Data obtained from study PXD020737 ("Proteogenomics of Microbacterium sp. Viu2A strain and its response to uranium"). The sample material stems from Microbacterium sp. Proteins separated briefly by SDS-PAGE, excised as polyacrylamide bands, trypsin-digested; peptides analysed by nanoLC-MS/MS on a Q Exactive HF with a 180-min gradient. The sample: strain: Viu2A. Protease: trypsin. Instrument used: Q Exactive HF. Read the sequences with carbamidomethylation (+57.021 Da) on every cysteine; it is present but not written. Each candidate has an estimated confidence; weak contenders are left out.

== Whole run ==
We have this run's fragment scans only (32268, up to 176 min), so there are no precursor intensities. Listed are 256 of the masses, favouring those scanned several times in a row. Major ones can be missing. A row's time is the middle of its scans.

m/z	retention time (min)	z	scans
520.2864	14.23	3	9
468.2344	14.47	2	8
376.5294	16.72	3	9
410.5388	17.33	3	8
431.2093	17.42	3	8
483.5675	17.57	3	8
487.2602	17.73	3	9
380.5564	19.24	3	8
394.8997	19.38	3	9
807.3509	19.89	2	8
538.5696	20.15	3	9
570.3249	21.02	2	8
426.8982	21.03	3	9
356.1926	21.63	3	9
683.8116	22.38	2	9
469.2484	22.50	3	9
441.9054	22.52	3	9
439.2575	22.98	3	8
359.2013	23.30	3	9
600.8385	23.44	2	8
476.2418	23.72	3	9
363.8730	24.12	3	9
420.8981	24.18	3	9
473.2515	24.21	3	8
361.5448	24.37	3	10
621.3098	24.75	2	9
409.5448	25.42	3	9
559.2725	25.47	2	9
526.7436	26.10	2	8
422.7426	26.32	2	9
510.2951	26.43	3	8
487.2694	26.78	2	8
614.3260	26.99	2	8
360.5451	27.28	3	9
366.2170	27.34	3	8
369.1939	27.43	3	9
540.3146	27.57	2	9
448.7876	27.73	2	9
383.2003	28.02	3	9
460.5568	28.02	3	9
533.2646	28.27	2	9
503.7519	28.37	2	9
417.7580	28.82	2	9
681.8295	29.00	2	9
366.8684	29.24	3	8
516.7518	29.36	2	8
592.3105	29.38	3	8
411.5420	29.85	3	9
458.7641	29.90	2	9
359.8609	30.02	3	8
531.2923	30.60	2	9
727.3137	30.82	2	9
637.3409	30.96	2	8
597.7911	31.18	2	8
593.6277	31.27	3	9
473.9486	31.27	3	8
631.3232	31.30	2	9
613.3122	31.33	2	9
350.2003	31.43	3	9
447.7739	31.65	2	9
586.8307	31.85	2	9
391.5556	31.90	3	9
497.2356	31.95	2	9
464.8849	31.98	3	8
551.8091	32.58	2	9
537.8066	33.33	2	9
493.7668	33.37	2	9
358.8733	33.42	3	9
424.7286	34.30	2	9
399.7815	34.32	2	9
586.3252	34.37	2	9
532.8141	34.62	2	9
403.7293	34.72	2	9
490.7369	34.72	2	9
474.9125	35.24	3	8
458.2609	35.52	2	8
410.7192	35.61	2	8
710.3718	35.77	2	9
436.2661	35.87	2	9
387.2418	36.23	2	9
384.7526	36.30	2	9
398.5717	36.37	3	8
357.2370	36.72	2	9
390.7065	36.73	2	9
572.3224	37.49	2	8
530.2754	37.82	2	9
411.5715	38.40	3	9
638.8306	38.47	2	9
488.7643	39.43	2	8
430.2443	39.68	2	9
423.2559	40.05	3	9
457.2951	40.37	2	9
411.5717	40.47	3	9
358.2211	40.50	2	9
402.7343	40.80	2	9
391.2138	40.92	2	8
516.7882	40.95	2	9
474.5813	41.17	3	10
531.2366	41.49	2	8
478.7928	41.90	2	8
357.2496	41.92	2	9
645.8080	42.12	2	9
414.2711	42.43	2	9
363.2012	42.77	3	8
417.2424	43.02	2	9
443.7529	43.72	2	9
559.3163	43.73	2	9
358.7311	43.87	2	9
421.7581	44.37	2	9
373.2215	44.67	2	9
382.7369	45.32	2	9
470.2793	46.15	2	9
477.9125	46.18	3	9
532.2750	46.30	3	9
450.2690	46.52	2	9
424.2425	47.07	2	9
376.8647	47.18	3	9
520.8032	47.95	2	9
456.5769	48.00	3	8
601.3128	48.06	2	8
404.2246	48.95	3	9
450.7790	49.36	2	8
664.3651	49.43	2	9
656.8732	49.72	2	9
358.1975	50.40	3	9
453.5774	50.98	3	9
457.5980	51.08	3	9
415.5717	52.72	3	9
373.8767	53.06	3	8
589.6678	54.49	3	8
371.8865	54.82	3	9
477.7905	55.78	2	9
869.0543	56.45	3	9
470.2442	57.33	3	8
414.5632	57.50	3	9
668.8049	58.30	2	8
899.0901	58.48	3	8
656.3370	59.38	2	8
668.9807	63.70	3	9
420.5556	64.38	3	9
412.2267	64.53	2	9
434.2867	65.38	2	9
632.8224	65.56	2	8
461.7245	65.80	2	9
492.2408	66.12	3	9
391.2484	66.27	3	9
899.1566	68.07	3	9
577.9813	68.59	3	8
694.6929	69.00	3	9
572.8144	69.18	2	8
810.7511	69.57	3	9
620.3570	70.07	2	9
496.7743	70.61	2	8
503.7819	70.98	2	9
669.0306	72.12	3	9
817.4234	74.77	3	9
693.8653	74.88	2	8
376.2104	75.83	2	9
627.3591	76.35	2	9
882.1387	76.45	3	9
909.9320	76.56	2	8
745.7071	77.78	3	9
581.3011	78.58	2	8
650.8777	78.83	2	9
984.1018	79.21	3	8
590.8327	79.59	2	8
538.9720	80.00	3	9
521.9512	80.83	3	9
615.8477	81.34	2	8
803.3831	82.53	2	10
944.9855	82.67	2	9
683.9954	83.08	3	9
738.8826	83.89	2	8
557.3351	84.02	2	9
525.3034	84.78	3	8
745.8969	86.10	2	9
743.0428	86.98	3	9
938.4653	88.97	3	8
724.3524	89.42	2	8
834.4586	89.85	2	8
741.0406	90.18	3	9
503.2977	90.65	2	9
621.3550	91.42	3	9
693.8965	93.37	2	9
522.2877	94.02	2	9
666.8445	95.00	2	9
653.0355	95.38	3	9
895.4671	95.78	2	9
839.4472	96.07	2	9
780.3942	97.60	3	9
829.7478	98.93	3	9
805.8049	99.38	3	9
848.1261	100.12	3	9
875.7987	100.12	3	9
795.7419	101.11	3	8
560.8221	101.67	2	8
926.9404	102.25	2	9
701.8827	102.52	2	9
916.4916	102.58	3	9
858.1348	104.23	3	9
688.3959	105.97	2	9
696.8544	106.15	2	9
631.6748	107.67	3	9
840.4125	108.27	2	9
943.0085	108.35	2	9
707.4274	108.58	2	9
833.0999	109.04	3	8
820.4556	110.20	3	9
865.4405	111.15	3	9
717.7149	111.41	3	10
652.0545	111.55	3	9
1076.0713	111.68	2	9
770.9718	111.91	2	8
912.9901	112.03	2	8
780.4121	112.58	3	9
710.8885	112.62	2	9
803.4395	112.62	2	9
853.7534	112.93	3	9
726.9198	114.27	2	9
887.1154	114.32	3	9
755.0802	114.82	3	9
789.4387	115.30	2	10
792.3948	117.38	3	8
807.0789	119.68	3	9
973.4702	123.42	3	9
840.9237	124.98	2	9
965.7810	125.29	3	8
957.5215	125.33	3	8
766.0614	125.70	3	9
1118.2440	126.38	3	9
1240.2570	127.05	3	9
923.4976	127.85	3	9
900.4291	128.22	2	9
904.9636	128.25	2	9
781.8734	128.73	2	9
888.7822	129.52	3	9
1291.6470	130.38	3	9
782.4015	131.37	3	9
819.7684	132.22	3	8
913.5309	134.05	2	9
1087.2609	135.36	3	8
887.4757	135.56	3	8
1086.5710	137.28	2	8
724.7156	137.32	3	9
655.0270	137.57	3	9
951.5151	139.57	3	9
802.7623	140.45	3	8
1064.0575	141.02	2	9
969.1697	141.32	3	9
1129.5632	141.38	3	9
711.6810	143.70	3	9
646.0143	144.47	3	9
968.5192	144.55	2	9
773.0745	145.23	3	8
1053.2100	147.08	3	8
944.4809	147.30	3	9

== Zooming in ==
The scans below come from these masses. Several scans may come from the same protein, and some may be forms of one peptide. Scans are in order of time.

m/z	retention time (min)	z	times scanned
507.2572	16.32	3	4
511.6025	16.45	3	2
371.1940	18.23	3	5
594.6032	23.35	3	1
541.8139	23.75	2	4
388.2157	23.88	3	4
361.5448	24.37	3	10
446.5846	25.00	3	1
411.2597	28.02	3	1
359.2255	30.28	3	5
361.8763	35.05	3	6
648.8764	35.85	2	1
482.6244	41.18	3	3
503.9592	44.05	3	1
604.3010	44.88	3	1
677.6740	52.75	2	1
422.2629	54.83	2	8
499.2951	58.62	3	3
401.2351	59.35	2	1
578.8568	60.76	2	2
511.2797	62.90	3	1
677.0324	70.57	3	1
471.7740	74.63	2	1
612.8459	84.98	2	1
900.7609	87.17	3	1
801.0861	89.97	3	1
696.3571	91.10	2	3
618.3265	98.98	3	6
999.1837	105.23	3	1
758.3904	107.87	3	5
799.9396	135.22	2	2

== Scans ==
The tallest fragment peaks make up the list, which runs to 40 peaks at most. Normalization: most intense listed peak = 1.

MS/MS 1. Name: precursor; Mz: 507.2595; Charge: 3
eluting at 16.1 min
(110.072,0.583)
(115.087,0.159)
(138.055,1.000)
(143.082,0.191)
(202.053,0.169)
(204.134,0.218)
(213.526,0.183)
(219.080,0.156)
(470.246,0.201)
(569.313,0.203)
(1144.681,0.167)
What each peak is: [(470.25, "y4+"), (569.31, "y5+"), (143.08, "b2+"), (115.09, "a2+"), (110.07, "imm(H)")]
Matches:
- AARDELGTHVSHAR, low
Source protein: Phosphatidate cytidylyltransferase (F6W70_07740, A0AAD3X7T6, Microbacterium maritypicum), if the peptide is right

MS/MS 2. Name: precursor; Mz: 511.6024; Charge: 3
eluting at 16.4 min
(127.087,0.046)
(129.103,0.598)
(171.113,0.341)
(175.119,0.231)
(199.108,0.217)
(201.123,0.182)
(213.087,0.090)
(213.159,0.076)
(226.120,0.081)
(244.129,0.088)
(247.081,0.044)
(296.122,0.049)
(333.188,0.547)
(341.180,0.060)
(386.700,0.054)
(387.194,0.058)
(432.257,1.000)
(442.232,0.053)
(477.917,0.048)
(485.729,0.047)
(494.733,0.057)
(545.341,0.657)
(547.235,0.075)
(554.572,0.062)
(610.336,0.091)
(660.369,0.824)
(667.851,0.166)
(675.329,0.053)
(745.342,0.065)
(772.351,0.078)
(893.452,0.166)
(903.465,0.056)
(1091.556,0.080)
What each peak is: [(175.12, "y1+"), (333.19, "y3+"), (432.26, "y4+"), (545.34, "y5+"), (660.37, "y6+"), (610.34, "y11++"), (667.85, "y12++"), (477.92, "y13+++"), (199.11, "b2+"), (442.23, "b4+"), (745.34, "b7+"), (494.73, "b9++"), (296.12, "b3-H2O+"), (485.73, "b9-H2O++"), (171.11, "a2+"), (213.09, "internal PD"), (213.16, "internal IV"), (244.13, "internal DK"), (341.18, "internal PDK")]
Matches:
- TPDKTSDKDIVSAR, high
Source protein: DNA-directed RNA polymerase subunit beta (rpoB, A0AAD3X169, Microbacterium maritypicum)

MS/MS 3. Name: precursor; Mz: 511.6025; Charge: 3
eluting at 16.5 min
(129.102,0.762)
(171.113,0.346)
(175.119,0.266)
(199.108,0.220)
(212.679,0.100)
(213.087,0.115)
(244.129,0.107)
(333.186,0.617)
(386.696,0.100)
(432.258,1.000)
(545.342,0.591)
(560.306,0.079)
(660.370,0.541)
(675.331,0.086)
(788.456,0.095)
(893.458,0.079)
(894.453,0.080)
Same precursor as scan 2 and at about the same time. Shared peaks include that scan's b2+, y1+, y3+, y4+, y5+ and y6+.
What each peak is: [(175.12, "y1+"), (333.19, "y3+"), (432.26, "y4+"), (545.34, "y5+"), (660.37, "y6+"), (788.46, "y7+"), (199.11, "b2+"), (171.11, "a2+"), (213.09, "internal PD"), (244.13, "internal DK")]
Matches:
- TPDKTSDKDIVSAR, high
Source protein: DNA-directed RNA polymerase subunit beta (rpoB, A0AAD3X169, Microbacterium maritypicum)

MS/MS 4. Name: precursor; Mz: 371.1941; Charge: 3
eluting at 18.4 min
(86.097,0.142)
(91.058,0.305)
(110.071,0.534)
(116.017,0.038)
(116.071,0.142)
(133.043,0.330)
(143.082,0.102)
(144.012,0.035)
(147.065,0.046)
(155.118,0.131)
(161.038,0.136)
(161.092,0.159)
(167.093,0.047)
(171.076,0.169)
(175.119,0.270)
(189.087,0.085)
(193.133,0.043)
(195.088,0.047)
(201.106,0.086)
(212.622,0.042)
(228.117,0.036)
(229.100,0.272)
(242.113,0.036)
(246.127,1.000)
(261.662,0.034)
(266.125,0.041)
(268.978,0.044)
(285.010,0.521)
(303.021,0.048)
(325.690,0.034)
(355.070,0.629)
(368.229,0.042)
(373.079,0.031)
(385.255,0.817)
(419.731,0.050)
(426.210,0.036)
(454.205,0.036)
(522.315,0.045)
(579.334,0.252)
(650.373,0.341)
What each peak is: [(175.12, "y1+"), (385.26, "y3+"), (193.13, "y3++"), (522.32, "y4+"), (261.66, "y4++"), (579.33, "y5+"), (650.37, "y6+"), (325.69, "y6++"), (419.73, "y8++"), (368.23, "y3-NH3+"), (133.04, "a1+"), (246.13, "a2+"), (161.09, "internal ST-CO"), (167.09, "internal GH-CO"), (171.08, "internal ST-H2O"), (189.09, "internal ST"), (195.09, "internal GH"), (266.13, "internal AGH"), (86.10, "imm(L/I)"), (110.07, "imm(H)")]
Matches:
- CLSTAGHPIR, high
Source protein: Iron-sulfur cluster-binding protein, RIESKE family (F6W70_08500, A0A4Y4B5T9, Microbacterium maritypicum)

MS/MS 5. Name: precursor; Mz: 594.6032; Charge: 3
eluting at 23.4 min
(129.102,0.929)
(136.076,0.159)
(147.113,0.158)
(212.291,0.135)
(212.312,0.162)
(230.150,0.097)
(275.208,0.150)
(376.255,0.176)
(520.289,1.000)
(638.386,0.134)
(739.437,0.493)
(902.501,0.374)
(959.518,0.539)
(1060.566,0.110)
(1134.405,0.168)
What each peak is: [(520.29, "y4+"), (1134.41, "b10+")]
Matches:
- SDETRDAEDDKPFTR, low
Source protein: Phosphatidate cytidylyltransferase (F6W70_07740, A0AAD3X7T6, Microbacterium maritypicum), if the peptide is right

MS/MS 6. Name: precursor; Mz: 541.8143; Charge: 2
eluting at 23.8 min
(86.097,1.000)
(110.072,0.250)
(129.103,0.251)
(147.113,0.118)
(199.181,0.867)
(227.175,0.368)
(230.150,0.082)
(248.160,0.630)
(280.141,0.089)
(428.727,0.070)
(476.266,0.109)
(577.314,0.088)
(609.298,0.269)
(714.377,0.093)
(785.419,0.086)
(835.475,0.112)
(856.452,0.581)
What each peak is: [(147.11, "y1+"), (248.16, "y2+"), (476.27, "y4+"), (577.31, "y5+"), (714.38, "y6+"), (785.42, "y7+"), (856.45, "y8+"), (428.73, "y8++"), (227.18, "b2+"), (835.48, "b8+"), (129.10, "y1-H2O+"), (230.15, "y2-H2O+"), (199.18, "a2+"), (280.14, "internal AAH"), (86.10, "imm(L/I)"), (110.07, "imm(H)")]
Matches:
- IIAAHTIDTK, high
Source protein: DEAD/DEAH box helicase (F6W70_06750, A0A4Y4B7R8, Microbacterium maritypicum)

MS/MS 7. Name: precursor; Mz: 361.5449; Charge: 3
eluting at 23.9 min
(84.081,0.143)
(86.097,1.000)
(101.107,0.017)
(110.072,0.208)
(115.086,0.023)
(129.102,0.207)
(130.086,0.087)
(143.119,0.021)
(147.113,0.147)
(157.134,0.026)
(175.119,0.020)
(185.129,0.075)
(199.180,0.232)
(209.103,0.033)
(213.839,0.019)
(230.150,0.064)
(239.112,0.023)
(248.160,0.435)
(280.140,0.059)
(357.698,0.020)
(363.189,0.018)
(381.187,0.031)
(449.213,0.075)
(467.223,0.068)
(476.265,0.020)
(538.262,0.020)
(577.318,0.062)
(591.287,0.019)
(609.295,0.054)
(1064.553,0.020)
Same neutral mass as scan 6, at another charge and at about the same time. Shared peaks include scan 6's y1+, y2+, y4+ and y5+.
What each peak is: [(147.11, "y1+"), (248.16, "y2+"), (363.19, "y3+"), (476.27, "y4+"), (577.32, "y5+"), (357.70, "y6++"), (129.10, "y1-H2O+"), (130.09, "y1-NH3+"), (230.15, "y2-H2O+"), (199.18, "a2+"), (157.13, "internal IA-CO"), (185.13, "internal IA"), (209.10, "internal AH"), (239.11, "internal HT"), (280.14, "internal AAH"), (381.19, "internal AAHT"), (467.22, "internal HTID"), (84.08, "imm(K-NH3)"), (86.10, "imm(L/I)"), (101.11, "imm(K)"), (110.07, "imm(H)")]
Matches:
- IIAAHTIDTK, high
Source protein: DEAD/DEAH box helicase (F6W70_06750, A0A4Y4B7R8, Microbacterium maritypicum)

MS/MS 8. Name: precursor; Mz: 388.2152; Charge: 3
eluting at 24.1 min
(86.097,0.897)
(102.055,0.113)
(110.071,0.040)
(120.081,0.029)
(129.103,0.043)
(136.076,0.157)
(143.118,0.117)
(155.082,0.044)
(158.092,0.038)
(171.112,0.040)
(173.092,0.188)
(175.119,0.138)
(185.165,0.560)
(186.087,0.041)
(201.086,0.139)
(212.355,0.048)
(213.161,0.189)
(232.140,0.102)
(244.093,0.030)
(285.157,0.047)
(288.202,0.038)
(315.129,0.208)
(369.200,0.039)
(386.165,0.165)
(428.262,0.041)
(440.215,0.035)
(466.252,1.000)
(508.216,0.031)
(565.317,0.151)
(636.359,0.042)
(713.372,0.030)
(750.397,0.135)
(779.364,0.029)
What each peak is: [(175.12, "y1+"), (232.14, "y2+"), (369.20, "y3+"), (466.25, "y4+"), (565.32, "y5+"), (636.36, "y6+"), (750.40, "y7+"), (213.16, "b2+"), (158.09, "y1-NH3+"), (185.17, "a2+"), (143.12, "internal VA-CO"), (171.11, "internal VA"), (173.09, "internal AE-CO"), (186.09, "internal NA"), (201.09, "internal AE"), (244.09, "internal EN"), (285.16, "internal NAV"), (315.13, "internal AEN"), (386.17, "internal AENA"), (86.10, "imm(L/I)"), (102.06, "imm(E)"), (110.07, "imm(H)")]
Matches:
- IVAENAVPHGR, high
Source protein: Homoserine kinase (thrB, A0AAJ5V917, Microbacterium maritypicum)

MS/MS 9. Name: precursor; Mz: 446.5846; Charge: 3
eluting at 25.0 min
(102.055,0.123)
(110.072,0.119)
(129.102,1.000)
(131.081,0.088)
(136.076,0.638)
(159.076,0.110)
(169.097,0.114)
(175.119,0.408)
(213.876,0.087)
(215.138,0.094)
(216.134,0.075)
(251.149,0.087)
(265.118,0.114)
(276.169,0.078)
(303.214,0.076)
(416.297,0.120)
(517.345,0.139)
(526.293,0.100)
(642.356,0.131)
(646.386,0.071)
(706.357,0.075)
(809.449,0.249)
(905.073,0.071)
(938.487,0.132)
What each peak is: [(175.12, "y1+"), (303.21, "y2+"), (416.30, "y3+"), (517.35, "y4+"), (646.39, "y5+"), (809.45, "y6+"), (938.49, "y7+"), (526.29, "y8++"), (159.08, "b2+"), (131.08, "a2+"), (215.14, "internal TI"), (216.13, "internal SK"), (102.06, "imm(E)"), (136.08, "imm(Y)")]
Matches:
- ASKLEYETIKR, high
Source protein: AAA domain-containing protein (F6W70_00990, A0AAD3ZYJ2, Microbacterium maritypicum)

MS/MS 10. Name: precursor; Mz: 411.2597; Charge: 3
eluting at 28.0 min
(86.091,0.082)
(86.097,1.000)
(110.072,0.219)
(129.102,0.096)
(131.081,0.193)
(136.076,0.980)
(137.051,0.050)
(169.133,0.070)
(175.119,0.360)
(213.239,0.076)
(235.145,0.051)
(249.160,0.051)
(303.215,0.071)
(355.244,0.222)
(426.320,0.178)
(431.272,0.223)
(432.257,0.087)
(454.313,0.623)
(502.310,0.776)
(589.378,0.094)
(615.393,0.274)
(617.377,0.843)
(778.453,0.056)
What each peak is: [(175.12, "y1+"), (303.22, "y2+"), (431.27, "y3+"), (502.31, "y4+"), (615.39, "y5+"), (778.45, "y6+"), (355.24, "b3+"), (454.31, "b4+"), (617.38, "b5+"), (426.32, "a4+"), (589.38, "a5+"), (86.10, "imm(L/I)"), (136.08, "imm(Y)")]
Matches:
- RVVVYIAQKR, high
Source protein: DNA-directed RNA polymerase subunit beta (rpoB, A0AAD3X169, Microbacterium maritypicum)

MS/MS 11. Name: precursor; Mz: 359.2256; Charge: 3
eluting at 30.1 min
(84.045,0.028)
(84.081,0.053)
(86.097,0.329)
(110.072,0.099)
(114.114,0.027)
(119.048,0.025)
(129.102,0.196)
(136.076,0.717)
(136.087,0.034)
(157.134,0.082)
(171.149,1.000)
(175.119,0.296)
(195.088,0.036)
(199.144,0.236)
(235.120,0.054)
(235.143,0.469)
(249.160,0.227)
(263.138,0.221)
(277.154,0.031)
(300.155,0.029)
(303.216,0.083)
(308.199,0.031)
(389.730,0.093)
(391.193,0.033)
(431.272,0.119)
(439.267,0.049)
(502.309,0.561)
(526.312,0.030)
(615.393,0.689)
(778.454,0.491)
Against scan 10, this peptide measures about 156.10 Da lighter. The peaks in common include scan 10's y1+, y2+, y3+, y4+, y5+ and y6+. Shifted by that mass: that scan's b3+ to 199.14 (b2+ here).
What each peak is: [(175.12, "y1+"), (303.22, "y2+"), (431.27, "y3+"), (502.31, "y4+"), (615.39, "y5+"), (308.20, "y5++"), (778.45, "y6+"), (389.73, "y6++"), (439.27, "y7++"), (199.14, "b2+"), (171.15, "a2+"), (235.14, "internal VY-CO"), (249.16, "internal YI-CO"), (263.14, "internal VY"), (277.15, "internal YI"), (84.05, "imm(Q-NH3)"), (84.08, "imm(K-NH3)"), (86.10, "imm(L/I)"), (136.08, "imm(Y)")]
Matches:
- VVVYIAQKR, high
Source protein: DNA-directed RNA polymerase subunit beta (rpoB, A0AAD3X169, Microbacterium maritypicum)

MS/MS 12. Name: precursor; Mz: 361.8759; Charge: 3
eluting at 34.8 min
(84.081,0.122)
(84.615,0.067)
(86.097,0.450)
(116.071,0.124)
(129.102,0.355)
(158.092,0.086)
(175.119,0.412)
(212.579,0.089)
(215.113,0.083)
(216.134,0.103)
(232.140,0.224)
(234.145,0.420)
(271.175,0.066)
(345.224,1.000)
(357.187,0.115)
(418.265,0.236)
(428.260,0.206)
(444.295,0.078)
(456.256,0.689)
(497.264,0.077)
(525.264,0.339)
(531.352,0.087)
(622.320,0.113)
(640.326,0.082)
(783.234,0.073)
What each peak is: [(175.12, "y1+"), (232.14, "y2+"), (345.22, "y3+"), (444.30, "y4+"), (271.18, "y5++"), (640.33, "b6+"), (158.09, "y1-NH3+"), (215.11, "y2-NH3+"), (525.26, "b5-H2O+"), (622.32, "b6-H2O+"), (84.08, "imm(K-NH3)"), (86.10, "imm(L/I)")]
Matches:
- EGKLDPVIGR, high
Source protein: AAA domain-containing protein (F6W70_00990, A0AAD3ZYJ2, Microbacterium maritypicum)
Probable co-eluting peptide: AREVPLAISK (3+), giving y2+ 234.15, b3+ 357.19, y4+ 418.27, b4+ 456.26, y5+ 531.35

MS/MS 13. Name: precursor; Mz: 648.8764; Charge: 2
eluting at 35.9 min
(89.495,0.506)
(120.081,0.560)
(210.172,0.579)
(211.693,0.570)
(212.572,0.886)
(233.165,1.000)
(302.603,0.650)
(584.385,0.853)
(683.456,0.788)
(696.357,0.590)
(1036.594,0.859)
What each peak is: [(584.39, "y5+"), (683.46, "y6+"), (1036.59, "y9+"), (233.17, "a2+"), (120.08, "imm(F)")]
Matches:
- FIESHVLARPK, fairly high
Source protein: DNA-directed RNA polymerase subunit beta (rpoB, A0AAD3X169, Microbacterium maritypicum)

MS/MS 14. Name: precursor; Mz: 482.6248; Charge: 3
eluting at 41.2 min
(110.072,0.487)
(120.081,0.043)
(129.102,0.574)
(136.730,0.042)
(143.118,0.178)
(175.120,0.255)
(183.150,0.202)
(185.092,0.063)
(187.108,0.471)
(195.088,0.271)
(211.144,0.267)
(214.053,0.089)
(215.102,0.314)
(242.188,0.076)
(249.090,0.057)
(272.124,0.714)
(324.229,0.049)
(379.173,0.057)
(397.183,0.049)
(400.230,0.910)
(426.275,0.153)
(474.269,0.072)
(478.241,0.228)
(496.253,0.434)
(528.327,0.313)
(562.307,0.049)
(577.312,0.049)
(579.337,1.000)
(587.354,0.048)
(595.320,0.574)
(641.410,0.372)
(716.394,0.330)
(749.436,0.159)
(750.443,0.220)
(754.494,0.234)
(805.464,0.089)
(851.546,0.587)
What each peak is: [(175.12, "y1+"), (400.23, "y4+"), (528.33, "y5+"), (641.41, "y6+"), (754.49, "y7+"), (851.55, "y8+"), (426.28, "y8++"), (195.09, "b2+"), (397.18, "b4+"), (496.25, "b5+"), (595.32, "b6+"), (805.46, "b8+"), (379.17, "b4-H2O+"), (478.24, "b5-H2O+"), (577.31, "b6-H2O+"), (183.15, "internal PL-CO"), (211.14, "internal PL"), (242.19, "internal IK"), (324.23, "internal PLI"), (110.07, "imm(H)")]
Matches:
- HGTTVVPLIKPGAR, high
Source protein: Dehydrogenase (NMQ05_15675, A0ACD4B4B5, Microbacterium maritypicum)

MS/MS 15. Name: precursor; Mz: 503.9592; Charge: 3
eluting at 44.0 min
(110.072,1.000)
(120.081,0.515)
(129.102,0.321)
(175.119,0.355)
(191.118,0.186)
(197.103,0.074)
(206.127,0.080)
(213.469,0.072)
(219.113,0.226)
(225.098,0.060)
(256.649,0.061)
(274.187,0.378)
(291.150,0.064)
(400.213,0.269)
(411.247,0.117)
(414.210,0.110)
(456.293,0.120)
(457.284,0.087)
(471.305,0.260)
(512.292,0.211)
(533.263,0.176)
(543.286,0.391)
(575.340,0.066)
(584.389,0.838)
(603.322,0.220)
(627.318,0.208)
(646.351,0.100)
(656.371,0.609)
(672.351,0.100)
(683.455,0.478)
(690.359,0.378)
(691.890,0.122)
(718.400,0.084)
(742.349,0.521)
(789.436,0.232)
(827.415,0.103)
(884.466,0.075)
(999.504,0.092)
What each peak is: [(471.31, "y4+"), (584.39, "y5+"), (683.46, "y6+"), (575.34, "y10++"), (603.32, "b5+"), (690.36, "b6+"), (827.42, "b7+"), (414.21, "b7++"), (129.10, "y1-H2O+"), (718.40, "y12-NH3++"), (197.10, "b2-NH3+"), (672.35, "b6-H2O+"), (225.10, "internal SH"), (110.07, "imm(H)"), (120.08, "imm(F)")]
Matches:
- GRFIESHVLARPK, high
Source protein: DNA-directed RNA polymerase subunit beta (rpoB, A0AAD3X169, Microbacterium maritypicum)
Probable co-eluting peptide: GTRVELLDDTHVR (3+), giving y1+ 175.12, y2+ 274.19, y3+ 411.25, y4+ 512.29, b5+ 543.29, y5+ 627.32, b6+ 656.37, y6+ 742.35, b9+ 999.50

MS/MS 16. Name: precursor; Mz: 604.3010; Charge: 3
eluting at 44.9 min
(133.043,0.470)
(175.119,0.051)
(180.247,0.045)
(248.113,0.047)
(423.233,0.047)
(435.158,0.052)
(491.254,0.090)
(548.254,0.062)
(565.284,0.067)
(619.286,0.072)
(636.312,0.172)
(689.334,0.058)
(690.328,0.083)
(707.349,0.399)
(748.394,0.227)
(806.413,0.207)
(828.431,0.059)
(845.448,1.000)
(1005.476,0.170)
What each peak is: [(175.12, "y1+"), (491.25, "y4+"), (748.39, "y7+"), (845.45, "y8+"), (423.23, "y8++"), (1005.48, "y9+"), (565.28, "b5+"), (636.31, "b6+"), (707.35, "b7+"), (806.41, "b8+"), (828.43, "y8-NH3+"), (248.11, "b2-H2O+"), (435.16, "b4-NH3+"), (548.25, "b5-NH3+"), (619.29, "b6-NH3+"), (689.33, "b7-H2O+"), (690.33, "b7-NH3+"), (133.04, "imm(C(cam))")]
Matches:
- QHDALAAVCPGTVNTTR, high
Source protein: Flagellar biosynthesis protein (F6W70_08915, A0AAD4A0D7, Microbacterium maritypicum)

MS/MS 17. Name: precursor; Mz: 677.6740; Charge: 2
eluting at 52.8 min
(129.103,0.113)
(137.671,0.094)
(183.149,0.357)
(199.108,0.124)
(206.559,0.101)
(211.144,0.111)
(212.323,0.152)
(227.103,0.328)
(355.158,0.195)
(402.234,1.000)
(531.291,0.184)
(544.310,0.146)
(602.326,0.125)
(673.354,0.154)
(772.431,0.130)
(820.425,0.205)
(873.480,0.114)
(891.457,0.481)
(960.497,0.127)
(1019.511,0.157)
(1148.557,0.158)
What each peak is: none made
Matches: unassigned

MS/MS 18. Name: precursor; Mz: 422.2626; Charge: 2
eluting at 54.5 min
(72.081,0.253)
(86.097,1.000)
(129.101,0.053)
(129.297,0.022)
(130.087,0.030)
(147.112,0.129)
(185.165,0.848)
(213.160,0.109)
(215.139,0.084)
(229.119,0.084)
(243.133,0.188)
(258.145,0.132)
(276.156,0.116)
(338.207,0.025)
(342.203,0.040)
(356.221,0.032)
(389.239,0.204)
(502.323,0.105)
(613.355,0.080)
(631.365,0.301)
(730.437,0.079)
What each peak is: [(147.11, "y1+"), (276.16, "y2+"), (389.24, "y3+"), (502.32, "y4+"), (631.37, "y5+"), (730.44, "y6+"), (213.16, "b2+"), (342.20, "b3+"), (129.10, "y1-H2O+"), (130.09, "y1-NH3+"), (258.15, "y2-H2O+"), (613.36, "y5-H2O+"), (185.17, "a2+"), (215.14, "internal EI-CO"), (229.12, "internal VE"), (243.13, "internal EI"), (72.08, "imm(V)"), (86.10, "imm(L/I)")]
Matches:
- LVEILEK, high
Source protein: Small ribosomal subunit protein uS17 (rpsQ, A0AAD3ZZC7, Microbacterium maritypicum)

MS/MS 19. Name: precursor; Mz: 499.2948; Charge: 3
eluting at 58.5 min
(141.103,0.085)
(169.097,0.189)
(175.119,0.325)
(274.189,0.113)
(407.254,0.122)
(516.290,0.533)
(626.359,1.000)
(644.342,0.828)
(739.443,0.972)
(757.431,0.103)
What each peak is: [(175.12, "y1+"), (274.19, "y2+"), (516.29, "y4+"), (644.34, "y5+"), (757.43, "y6+"), (626.36, "b6+"), (739.44, "b7+")]
Matches:
- IRAVGELIQNQVR, high
Source protein: DNA-directed RNA polymerase subunit beta (rpoB, A0AAD3X169, Microbacterium maritypicum)

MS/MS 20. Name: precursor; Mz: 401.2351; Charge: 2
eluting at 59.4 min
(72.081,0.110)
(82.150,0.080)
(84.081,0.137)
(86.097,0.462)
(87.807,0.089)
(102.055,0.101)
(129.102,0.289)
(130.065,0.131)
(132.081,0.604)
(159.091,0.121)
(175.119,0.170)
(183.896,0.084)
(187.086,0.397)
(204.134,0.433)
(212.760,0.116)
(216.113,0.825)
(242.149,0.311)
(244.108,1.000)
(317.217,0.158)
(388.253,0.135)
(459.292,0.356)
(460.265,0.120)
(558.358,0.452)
What each peak is: [(204.13, "y2+"), (317.22, "y3+"), (388.25, "y4+"), (459.29, "y5+"), (558.36, "y6+"), (244.11, "b2+"), (129.10, "y1-H2O+"), (216.11, "a2+"), (242.15, "internal VAA"), (72.08, "imm(V)"), (84.08, "imm(K-NH3)"), (86.10, "imm(L/I)"), (159.09, "imm(W)")]
Matches:
- GWVAALGK, high
Source protein: 3-hydroxyacyl-CoA dehydrogenase family protein (PWF71_05105, A0AAJ6AQP4, Microbacterium maritypicum)

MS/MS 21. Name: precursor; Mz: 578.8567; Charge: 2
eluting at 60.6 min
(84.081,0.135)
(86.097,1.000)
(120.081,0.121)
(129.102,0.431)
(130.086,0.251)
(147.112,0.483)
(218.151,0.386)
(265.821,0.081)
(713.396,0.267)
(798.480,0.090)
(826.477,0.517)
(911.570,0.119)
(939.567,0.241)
What each peak is: [(147.11, "y1+"), (218.15, "y2+"), (713.40, "b7+"), (826.48, "b8+"), (939.57, "b9+"), (129.10, "y1-H2O+"), (130.09, "y1-NH3+"), (798.48, "a8+"), (911.57, "a9+"), (84.08, "imm(K-NH3)"), (86.10, "imm(L/I)")]
Matches:
- RLDGVATILAK, fairly high
Source protein: DEAD/DEAH box helicase (F6W70_06750, A0A4Y4B7R8, Microbacterium maritypicum)

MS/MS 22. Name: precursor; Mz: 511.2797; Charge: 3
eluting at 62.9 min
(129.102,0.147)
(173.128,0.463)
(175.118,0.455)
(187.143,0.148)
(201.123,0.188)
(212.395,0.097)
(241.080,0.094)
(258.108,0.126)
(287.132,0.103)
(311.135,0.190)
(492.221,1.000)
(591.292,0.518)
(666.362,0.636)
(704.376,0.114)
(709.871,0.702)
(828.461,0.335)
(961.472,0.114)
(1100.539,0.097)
What each peak is: [(175.12, "y1+"), (492.22, "y4+"), (591.29, "y5+"), (704.38, "y6+"), (961.47, "y8+"), (666.36, "y11++"), (709.87, "y12++"), (201.12, "b2+"), (828.46, "b7+"), (287.13, "y2-NH3+"), (1100.54, "y9-NH3+"), (173.13, "a2+"), (258.11, "internal EQ")]
Matches:
- LSTLREQLVGMER, high
Source protein: AAA domain-containing protein (F6W70_00990, A0AAD3ZYJ2, Microbacterium maritypicum)

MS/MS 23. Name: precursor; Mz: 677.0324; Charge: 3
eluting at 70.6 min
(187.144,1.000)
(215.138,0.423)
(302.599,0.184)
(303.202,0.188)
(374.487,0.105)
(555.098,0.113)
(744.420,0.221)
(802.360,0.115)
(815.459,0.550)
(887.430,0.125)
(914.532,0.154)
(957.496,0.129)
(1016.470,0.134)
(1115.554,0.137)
What each peak is: [(303.20, "y3+"), (744.42, "y7+"), (815.46, "y8+"), (914.53, "y9+"), (215.14, "b2+"), (887.43, "b9+"), (1016.47, "b10+"), (1115.55, "b11+"), (187.14, "a2+")]
Matches:
- TIISKGDGDEVVANDLVGVK, fairly high
Source protein: Peptidyl-prolyl cis-trans isomerase (F6W70_06600, A0AAD3X4C4, Microbacterium maritypicum)

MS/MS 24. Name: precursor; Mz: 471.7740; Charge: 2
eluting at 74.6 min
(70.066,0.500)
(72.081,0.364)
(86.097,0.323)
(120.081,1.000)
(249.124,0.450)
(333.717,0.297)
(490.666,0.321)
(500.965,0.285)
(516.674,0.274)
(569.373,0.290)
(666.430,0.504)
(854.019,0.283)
What each peak is: [(569.37, "y5+"), (666.43, "y6+"), (333.72, "y6++"), (249.12, "a2+"), (70.07, "imm(P)"), (86.10, "imm(L/I)"), (120.08, "imm(F)")]
Matches:
- FEPPALLR, fairly high
Source protein: 3-hydroxyacyl-CoA dehydrogenase family protein (PWF71_05105, A0AAJ6AQP4, Microbacterium maritypicum)

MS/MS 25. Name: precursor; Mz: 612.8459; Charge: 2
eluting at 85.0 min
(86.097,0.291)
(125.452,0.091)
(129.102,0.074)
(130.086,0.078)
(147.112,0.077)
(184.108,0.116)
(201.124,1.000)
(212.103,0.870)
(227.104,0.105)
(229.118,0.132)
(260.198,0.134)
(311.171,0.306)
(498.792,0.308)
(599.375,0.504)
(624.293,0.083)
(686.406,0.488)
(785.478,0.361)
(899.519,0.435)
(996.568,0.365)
What each peak is: [(147.11, "y1+"), (260.20, "y2+"), (599.38, "y5+"), (686.41, "y6+"), (785.48, "y7+"), (899.52, "y8+"), (996.57, "y9+"), (498.79, "y9++"), (229.12, "b2+"), (129.10, "y1-H2O+"), (130.09, "y1-NH3+"), (201.12, "a2+"), (184.11, "internal PN-CO"), (212.10, "internal PN"), (227.10, "internal PE"), (311.17, "internal PNV"), (624.29, "internal PNVSPE"), (86.10, "imm(L/I)")]
Matches:
- DLPNVSPELLK, high
Source protein: DNA-directed RNA polymerase subunit beta (rpoB, A0AAD3X169, Microbacterium maritypicum)

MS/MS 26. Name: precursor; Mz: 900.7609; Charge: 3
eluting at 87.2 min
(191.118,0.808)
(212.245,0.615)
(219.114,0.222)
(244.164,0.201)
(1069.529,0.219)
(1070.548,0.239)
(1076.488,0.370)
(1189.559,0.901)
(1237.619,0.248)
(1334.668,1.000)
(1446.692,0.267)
What each peak is: [(244.16, "y2+"), (1069.53, "y9+"), (1237.62, "y11+"), (1334.67, "y12+"), (219.11, "b2+"), (191.12, "a2+")]
Matches:
- AFETGAGGSAASMDLPPAPEFDHISPK, low
Source protein: DEAD/DEAH box helicase (F6W70_06750, A0A4Y4B7R8, Microbacterium maritypicum), if the peptide is right

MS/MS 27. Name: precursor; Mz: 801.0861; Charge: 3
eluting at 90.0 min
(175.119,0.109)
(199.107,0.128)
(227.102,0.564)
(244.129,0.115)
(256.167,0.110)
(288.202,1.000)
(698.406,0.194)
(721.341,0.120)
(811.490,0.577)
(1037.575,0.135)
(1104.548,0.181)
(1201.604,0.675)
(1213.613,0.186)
What each peak is: [(175.12, "y1+"), (288.20, "y2+"), (1104.55, "y9+"), (1201.60, "y10+"), (244.13, "b2+"), (698.41, "b6+"), (811.49, "b7+"), (1037.58, "b9+"), (227.10, "b2-NH3+"), (199.11, "internal PT")]
Matches:
- KDIEVLLPEYPTDDLEKDIR, fairly high
Source protein: Iron-sulfur cluster-binding protein, RIESKE family (F6W70_08500, A0A4Y4B5T9, Microbacterium maritypicum)

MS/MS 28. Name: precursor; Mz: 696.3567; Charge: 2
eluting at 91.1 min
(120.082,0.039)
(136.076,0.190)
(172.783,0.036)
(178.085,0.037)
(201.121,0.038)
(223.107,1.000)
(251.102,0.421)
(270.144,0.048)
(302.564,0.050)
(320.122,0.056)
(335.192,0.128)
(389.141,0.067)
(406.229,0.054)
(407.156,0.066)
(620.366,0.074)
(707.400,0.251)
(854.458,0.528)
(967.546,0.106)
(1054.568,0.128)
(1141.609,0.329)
What each peak is: [(335.19, "y3+"), (406.23, "y4+"), (620.37, "y6+"), (707.40, "y7+"), (854.46, "y8+"), (967.55, "y9+"), (1054.57, "y10+"), (1141.61, "y11+"), (251.10, "b2+"), (320.12, "b3-H2O+"), (407.16, "b4-H2O+"), (223.11, "a2+"), (201.12, "internal SI"), (120.08, "imm(F)"), (136.08, "imm(Y)")]
Matches:
- SYSSIFSTLASTK, high
Source protein: Class 1b ribonucleoside-diphosphate reductase subunit beta (nrdF, A0ACD4B3N1, Microbacterium maritypicum)

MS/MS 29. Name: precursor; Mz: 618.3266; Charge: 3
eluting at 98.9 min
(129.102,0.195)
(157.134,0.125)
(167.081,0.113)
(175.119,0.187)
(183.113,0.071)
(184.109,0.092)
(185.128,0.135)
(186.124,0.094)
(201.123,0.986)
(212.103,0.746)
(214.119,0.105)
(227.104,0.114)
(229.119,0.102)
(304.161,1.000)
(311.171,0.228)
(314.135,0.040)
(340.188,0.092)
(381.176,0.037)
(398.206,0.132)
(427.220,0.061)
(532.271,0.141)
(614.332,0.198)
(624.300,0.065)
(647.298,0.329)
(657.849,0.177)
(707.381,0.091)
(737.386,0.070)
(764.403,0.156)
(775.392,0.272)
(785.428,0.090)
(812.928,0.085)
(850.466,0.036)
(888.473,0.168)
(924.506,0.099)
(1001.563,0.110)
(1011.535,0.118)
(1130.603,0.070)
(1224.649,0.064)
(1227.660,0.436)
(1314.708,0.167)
Relative to scan 25, the neutral mass is about 628.28 Da heavier. Recurring here: scan 25's b2+. Moved by the same mass, divided by the ion's charge: that scan's y1+ to 775.39 (y6+ here), y2+ to 888.47 (y7+ here), y5+ to 1227.66 (y10+ here), y9++ to 812.93 (y14++ here).
What each peak is: [(175.12, "y1+"), (304.16, "y2+"), (532.27, "y4+"), (647.30, "y5+"), (775.39, "y6+"), (888.47, "y7+"), (1001.56, "y8+"), (1130.60, "y9+"), (1227.66, "y10+"), (614.33, "y10++"), (657.85, "y11++"), (707.38, "y12++"), (764.40, "y13++"), (812.93, "y14++"), (229.12, "b2+"), (201.12, "a2+"), (184.11, "internal PN-CO"), (186.12, "internal NV-CO"), (212.10, "internal PN"), (214.12, "internal NV"), (227.10, "internal PE"), (311.17, "internal PNV"), (314.14, "internal SPE"), (340.19, "internal PEL"), (398.21, "internal PNVS"), (427.22, "internal SPEL"), (624.30, "internal PNVSPE")]
Matches:
- DLPNVSPELLKDLDER, high
Source protein: DNA-directed RNA polymerase subunit beta (rpoB, A0AAD3X169, Microbacterium maritypicum)

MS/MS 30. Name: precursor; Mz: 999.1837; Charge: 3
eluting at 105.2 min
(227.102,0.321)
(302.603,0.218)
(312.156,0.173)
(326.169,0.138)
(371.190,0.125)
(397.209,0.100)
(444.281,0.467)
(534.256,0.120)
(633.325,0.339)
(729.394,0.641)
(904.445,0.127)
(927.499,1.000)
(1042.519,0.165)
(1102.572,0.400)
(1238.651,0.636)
What each peak is: [(444.28, "y4+"), (729.39, "y7+"), (927.50, "y9+"), (1042.52, "y10+"), (1238.65, "y12+"), (633.33, "b6+"), (1102.57, "b10+"), (227.10, "internal PE"), (312.16, "internal PVD"), (326.17, "internal PEV"), (371.19, "internal EQL"), (397.21, "internal PEVA")]
Matches:
- VVYAEAVEQLPEVATGTPVDPTPGMPTVK, fairly high
Source protein: Peptidyl-prolyl cis-trans isomerase (F6W70_06600, A0AAD3X4C4, Microbacterium maritypicum)

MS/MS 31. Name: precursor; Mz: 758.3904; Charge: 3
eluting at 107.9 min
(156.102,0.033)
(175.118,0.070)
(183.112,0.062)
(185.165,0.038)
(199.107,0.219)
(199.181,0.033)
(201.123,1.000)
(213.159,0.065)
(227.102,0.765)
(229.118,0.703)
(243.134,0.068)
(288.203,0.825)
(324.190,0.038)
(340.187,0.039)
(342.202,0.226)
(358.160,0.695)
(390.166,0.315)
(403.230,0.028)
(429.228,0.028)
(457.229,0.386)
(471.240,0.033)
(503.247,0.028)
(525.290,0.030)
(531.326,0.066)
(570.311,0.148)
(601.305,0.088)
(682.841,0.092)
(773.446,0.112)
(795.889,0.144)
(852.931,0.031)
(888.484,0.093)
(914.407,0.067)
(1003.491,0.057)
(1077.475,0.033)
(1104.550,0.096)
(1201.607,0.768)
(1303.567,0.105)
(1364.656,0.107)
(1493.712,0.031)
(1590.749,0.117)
Against scan 27, the neutral mass is about 128.09 Da lighter. The peaks in common include that scan's y1+, y2+, y9+ and y10+. Moved by the same mass: scan 27's b6+ to 570.31 (b5+ here).
What each peak is: [(175.12, "y1+"), (288.20, "y2+"), (403.23, "y3+"), (531.33, "y4+"), (773.45, "y6+"), (888.48, "y7+"), (1104.55, "y9+"), (1201.61, "y10+"), (601.31, "y10++"), (1364.66, "y11+"), (682.84, "y11++"), (1493.71, "y12+"), (1590.75, "y13+"), (795.89, "y13++"), (229.12, "b2+"), (358.16, "b3+"), (457.23, "b4+"), (570.31, "b5+"), (201.12, "a2+"), (185.17, "internal VL-CO"), (199.11, "internal PT"), (213.16, "internal VL"), (227.10, "internal PE"), (243.13, "internal IE"), (324.19, "internal IEV-H2O"), (340.19, "internal LPE"), (342.20, "internal IEV"), (390.17, "internal PEY"), (503.25, "internal LPEY")]
Matches:
- DIEVLLPEYPTDDLEKDIR, high
Source protein: Iron-sulfur cluster-binding protein, RIESKE family (F6W70_08500, A0A4Y4B5T9, Microbacterium maritypicum)

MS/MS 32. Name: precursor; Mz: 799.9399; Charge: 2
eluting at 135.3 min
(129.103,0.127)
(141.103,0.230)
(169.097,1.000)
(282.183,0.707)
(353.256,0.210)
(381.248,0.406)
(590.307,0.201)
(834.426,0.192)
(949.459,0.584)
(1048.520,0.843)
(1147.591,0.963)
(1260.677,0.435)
What each peak is: [(590.31, "y5+"), (834.43, "y7+"), (949.46, "y8+"), (1048.52, "y9+"), (1147.59, "y10+"), (1260.68, "y11+"), (141.10, "internal PA-CO"), (169.10, "internal PA"), (282.18, "internal PAI"), (381.25, "internal VPAI")]
Matches:
- AVPAIVVDMLWSAAR, fairly high
Source protein: Flagellar biosynthesis protein (F6W70_08915, A0AAD4A0D7, Microbacterium maritypicum)

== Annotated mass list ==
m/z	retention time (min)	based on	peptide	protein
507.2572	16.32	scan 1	AARDELGTHVSHAR (uncertain)	Phosphatidate cytidylyltransferase (A0AAD3X7T6), if the peptide is right
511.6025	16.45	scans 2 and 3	TPDKTSDKDIVSAR	rpoB
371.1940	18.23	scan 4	CLSTAGHPIR	Iron-sulfur cluster-binding protein, RIESKE family (A0A4Y4B5T9)
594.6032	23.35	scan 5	SDETRDAEDDKPFTR (uncertain)	Phosphatidate cytidylyltransferase (A0AAD3X7T6), if the peptide is right
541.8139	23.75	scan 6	IIAAHTIDTK	DEAD/DEAH box helicase (A0A4Y4B7R8)
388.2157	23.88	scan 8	IVAENAVPHGR	thrB
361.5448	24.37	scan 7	IIAAHTIDTK	DEAD/DEAH box helicase (A0A4Y4B7R8)
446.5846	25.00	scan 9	ASKLEYETIKR	AAA domain-containing protein (A0AAD3ZYJ2)
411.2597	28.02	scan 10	RVVVYIAQKR	rpoB
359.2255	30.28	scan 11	VVVYIAQKR	rpoB
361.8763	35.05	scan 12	EGKLDPVIGR	AAA domain-containing protein (A0AAD3ZYJ2)
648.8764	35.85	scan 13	FIESHVLARPK	rpoB
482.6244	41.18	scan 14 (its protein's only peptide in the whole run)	HGTTVVPLIKPGAR	Dehydrogenase (A0ACD4B4B5) (rests on one peptide)
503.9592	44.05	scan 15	GRFIESHVLARPK	rpoB
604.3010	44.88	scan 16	QHDALAAVCPGTVNTTR	Flagellar biosynthesis protein (A0AAD4A0D7)
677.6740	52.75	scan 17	unknown	-
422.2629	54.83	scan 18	LVEILEK	rpsQ
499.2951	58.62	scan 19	IRAVGELIQNQVR	rpoB
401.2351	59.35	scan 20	GWVAALGK	3-hydroxyacyl-CoA dehydrogenase family protein (A0AAJ6AQP4)
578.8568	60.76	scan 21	RLDGVATILAK	DEAD/DEAH box helicase (A0A4Y4B7R8)
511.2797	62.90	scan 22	LSTLREQLVGMER	AAA domain-containing protein (A0AAD3ZYJ2)
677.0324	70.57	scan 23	TIISKGDGDEVVANDLVGVK	Peptidyl-prolyl cis-trans isomerase (A0AAD3X4C4)
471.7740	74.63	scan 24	FEPPALLR	3-hydroxyacyl-CoA dehydrogenase family protein (A0AAJ6AQP4)
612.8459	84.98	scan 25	DLPNVSPELLK	rpoB
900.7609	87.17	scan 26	AFETGAGGSAASMDLPPAPEFDHISPK (uncertain)	DEAD/DEAH box helicase (A0A4Y4B7R8), if the peptide is right
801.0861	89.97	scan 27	KDIEVLLPEYPTDDLEKDIR	Iron-sulfur cluster-binding protein, RIESKE family (A0A4Y4B5T9)
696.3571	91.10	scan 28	SYSSIFSTLASTK	nrdF
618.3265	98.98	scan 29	DLPNVSPELLKDLDER	rpoB
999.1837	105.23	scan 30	VVYAEAVEQLPEVATGTPVDPTPGMPTVK	Peptidyl-prolyl cis-trans isomerase (A0AAD3X4C4)
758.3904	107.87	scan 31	DIEVLLPEYPTDDLEKDIR	Iron-sulfur cluster-binding protein, RIESKE family (A0A4Y4B5T9)
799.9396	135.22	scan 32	AVPAIVVDMLWSAAR	Flagellar biosynthesis protein (A0AAD4A0D7)

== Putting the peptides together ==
- Scans 2, 3, 10, 11, 13, 15, 19, 25 and 29: 8 peptides of DNA-directed RNA polymerase subunit beta (rpoB, A0AAD3X169, Microbacterium maritypicum). These scans cover residues 178-191, 368-380, 542-554, 764-779 and 861-870 of its 1167 residues.
- Scans 4, 27 and 31: 3 peptides of Iron-sulfur cluster-binding protein, RIESKE family (F6W70_08500, A0A4Y4B5T9, Microbacterium maritypicum). These scans cover residues 76-95 and 500-509 of its 525 residues.
- Scans 6, 7 and 21: 2 peptides of DEAD/DEAH box helicase (F6W70_06750, A0A4Y4B7R8, Microbacterium maritypicum). These scans cover residues 82-92 and 660-669 of its 714 residues. Scan 26 may belong here too.
- Scans 9, 12 and 22: 3 peptides of AAA domain-containing protein (F6W70_00990, A0AAD3ZYJ2, Microbacterium maritypicum). These scans cover residues 30-39, 297-309 and 354-364 of its 735 residues.
- Scans 16 and 32: 2 peptides of Flagellar biosynthesis protein (F6W70_08915, A0AAD4A0D7, Microbacterium maritypicum). These scans cover residues 39-53 and 183-199 of its 338 residues.
- Scans 20 and 24: 2 peptides of 3-hydroxyacyl-CoA dehydrogenase family protein (PWF71_05105, A0AAJ6AQP4, Microbacterium maritypicum). These scans cover residues 174-181 and 260-267 of its 289 residues.
- Scans 23 and 30: 2 peptides of Peptidyl-prolyl cis-trans isomerase (F6W70_06600, A0AAD3X4C4, Microbacterium maritypicum). These scans cover residues 80-99 and 164-192 of its 320 residues.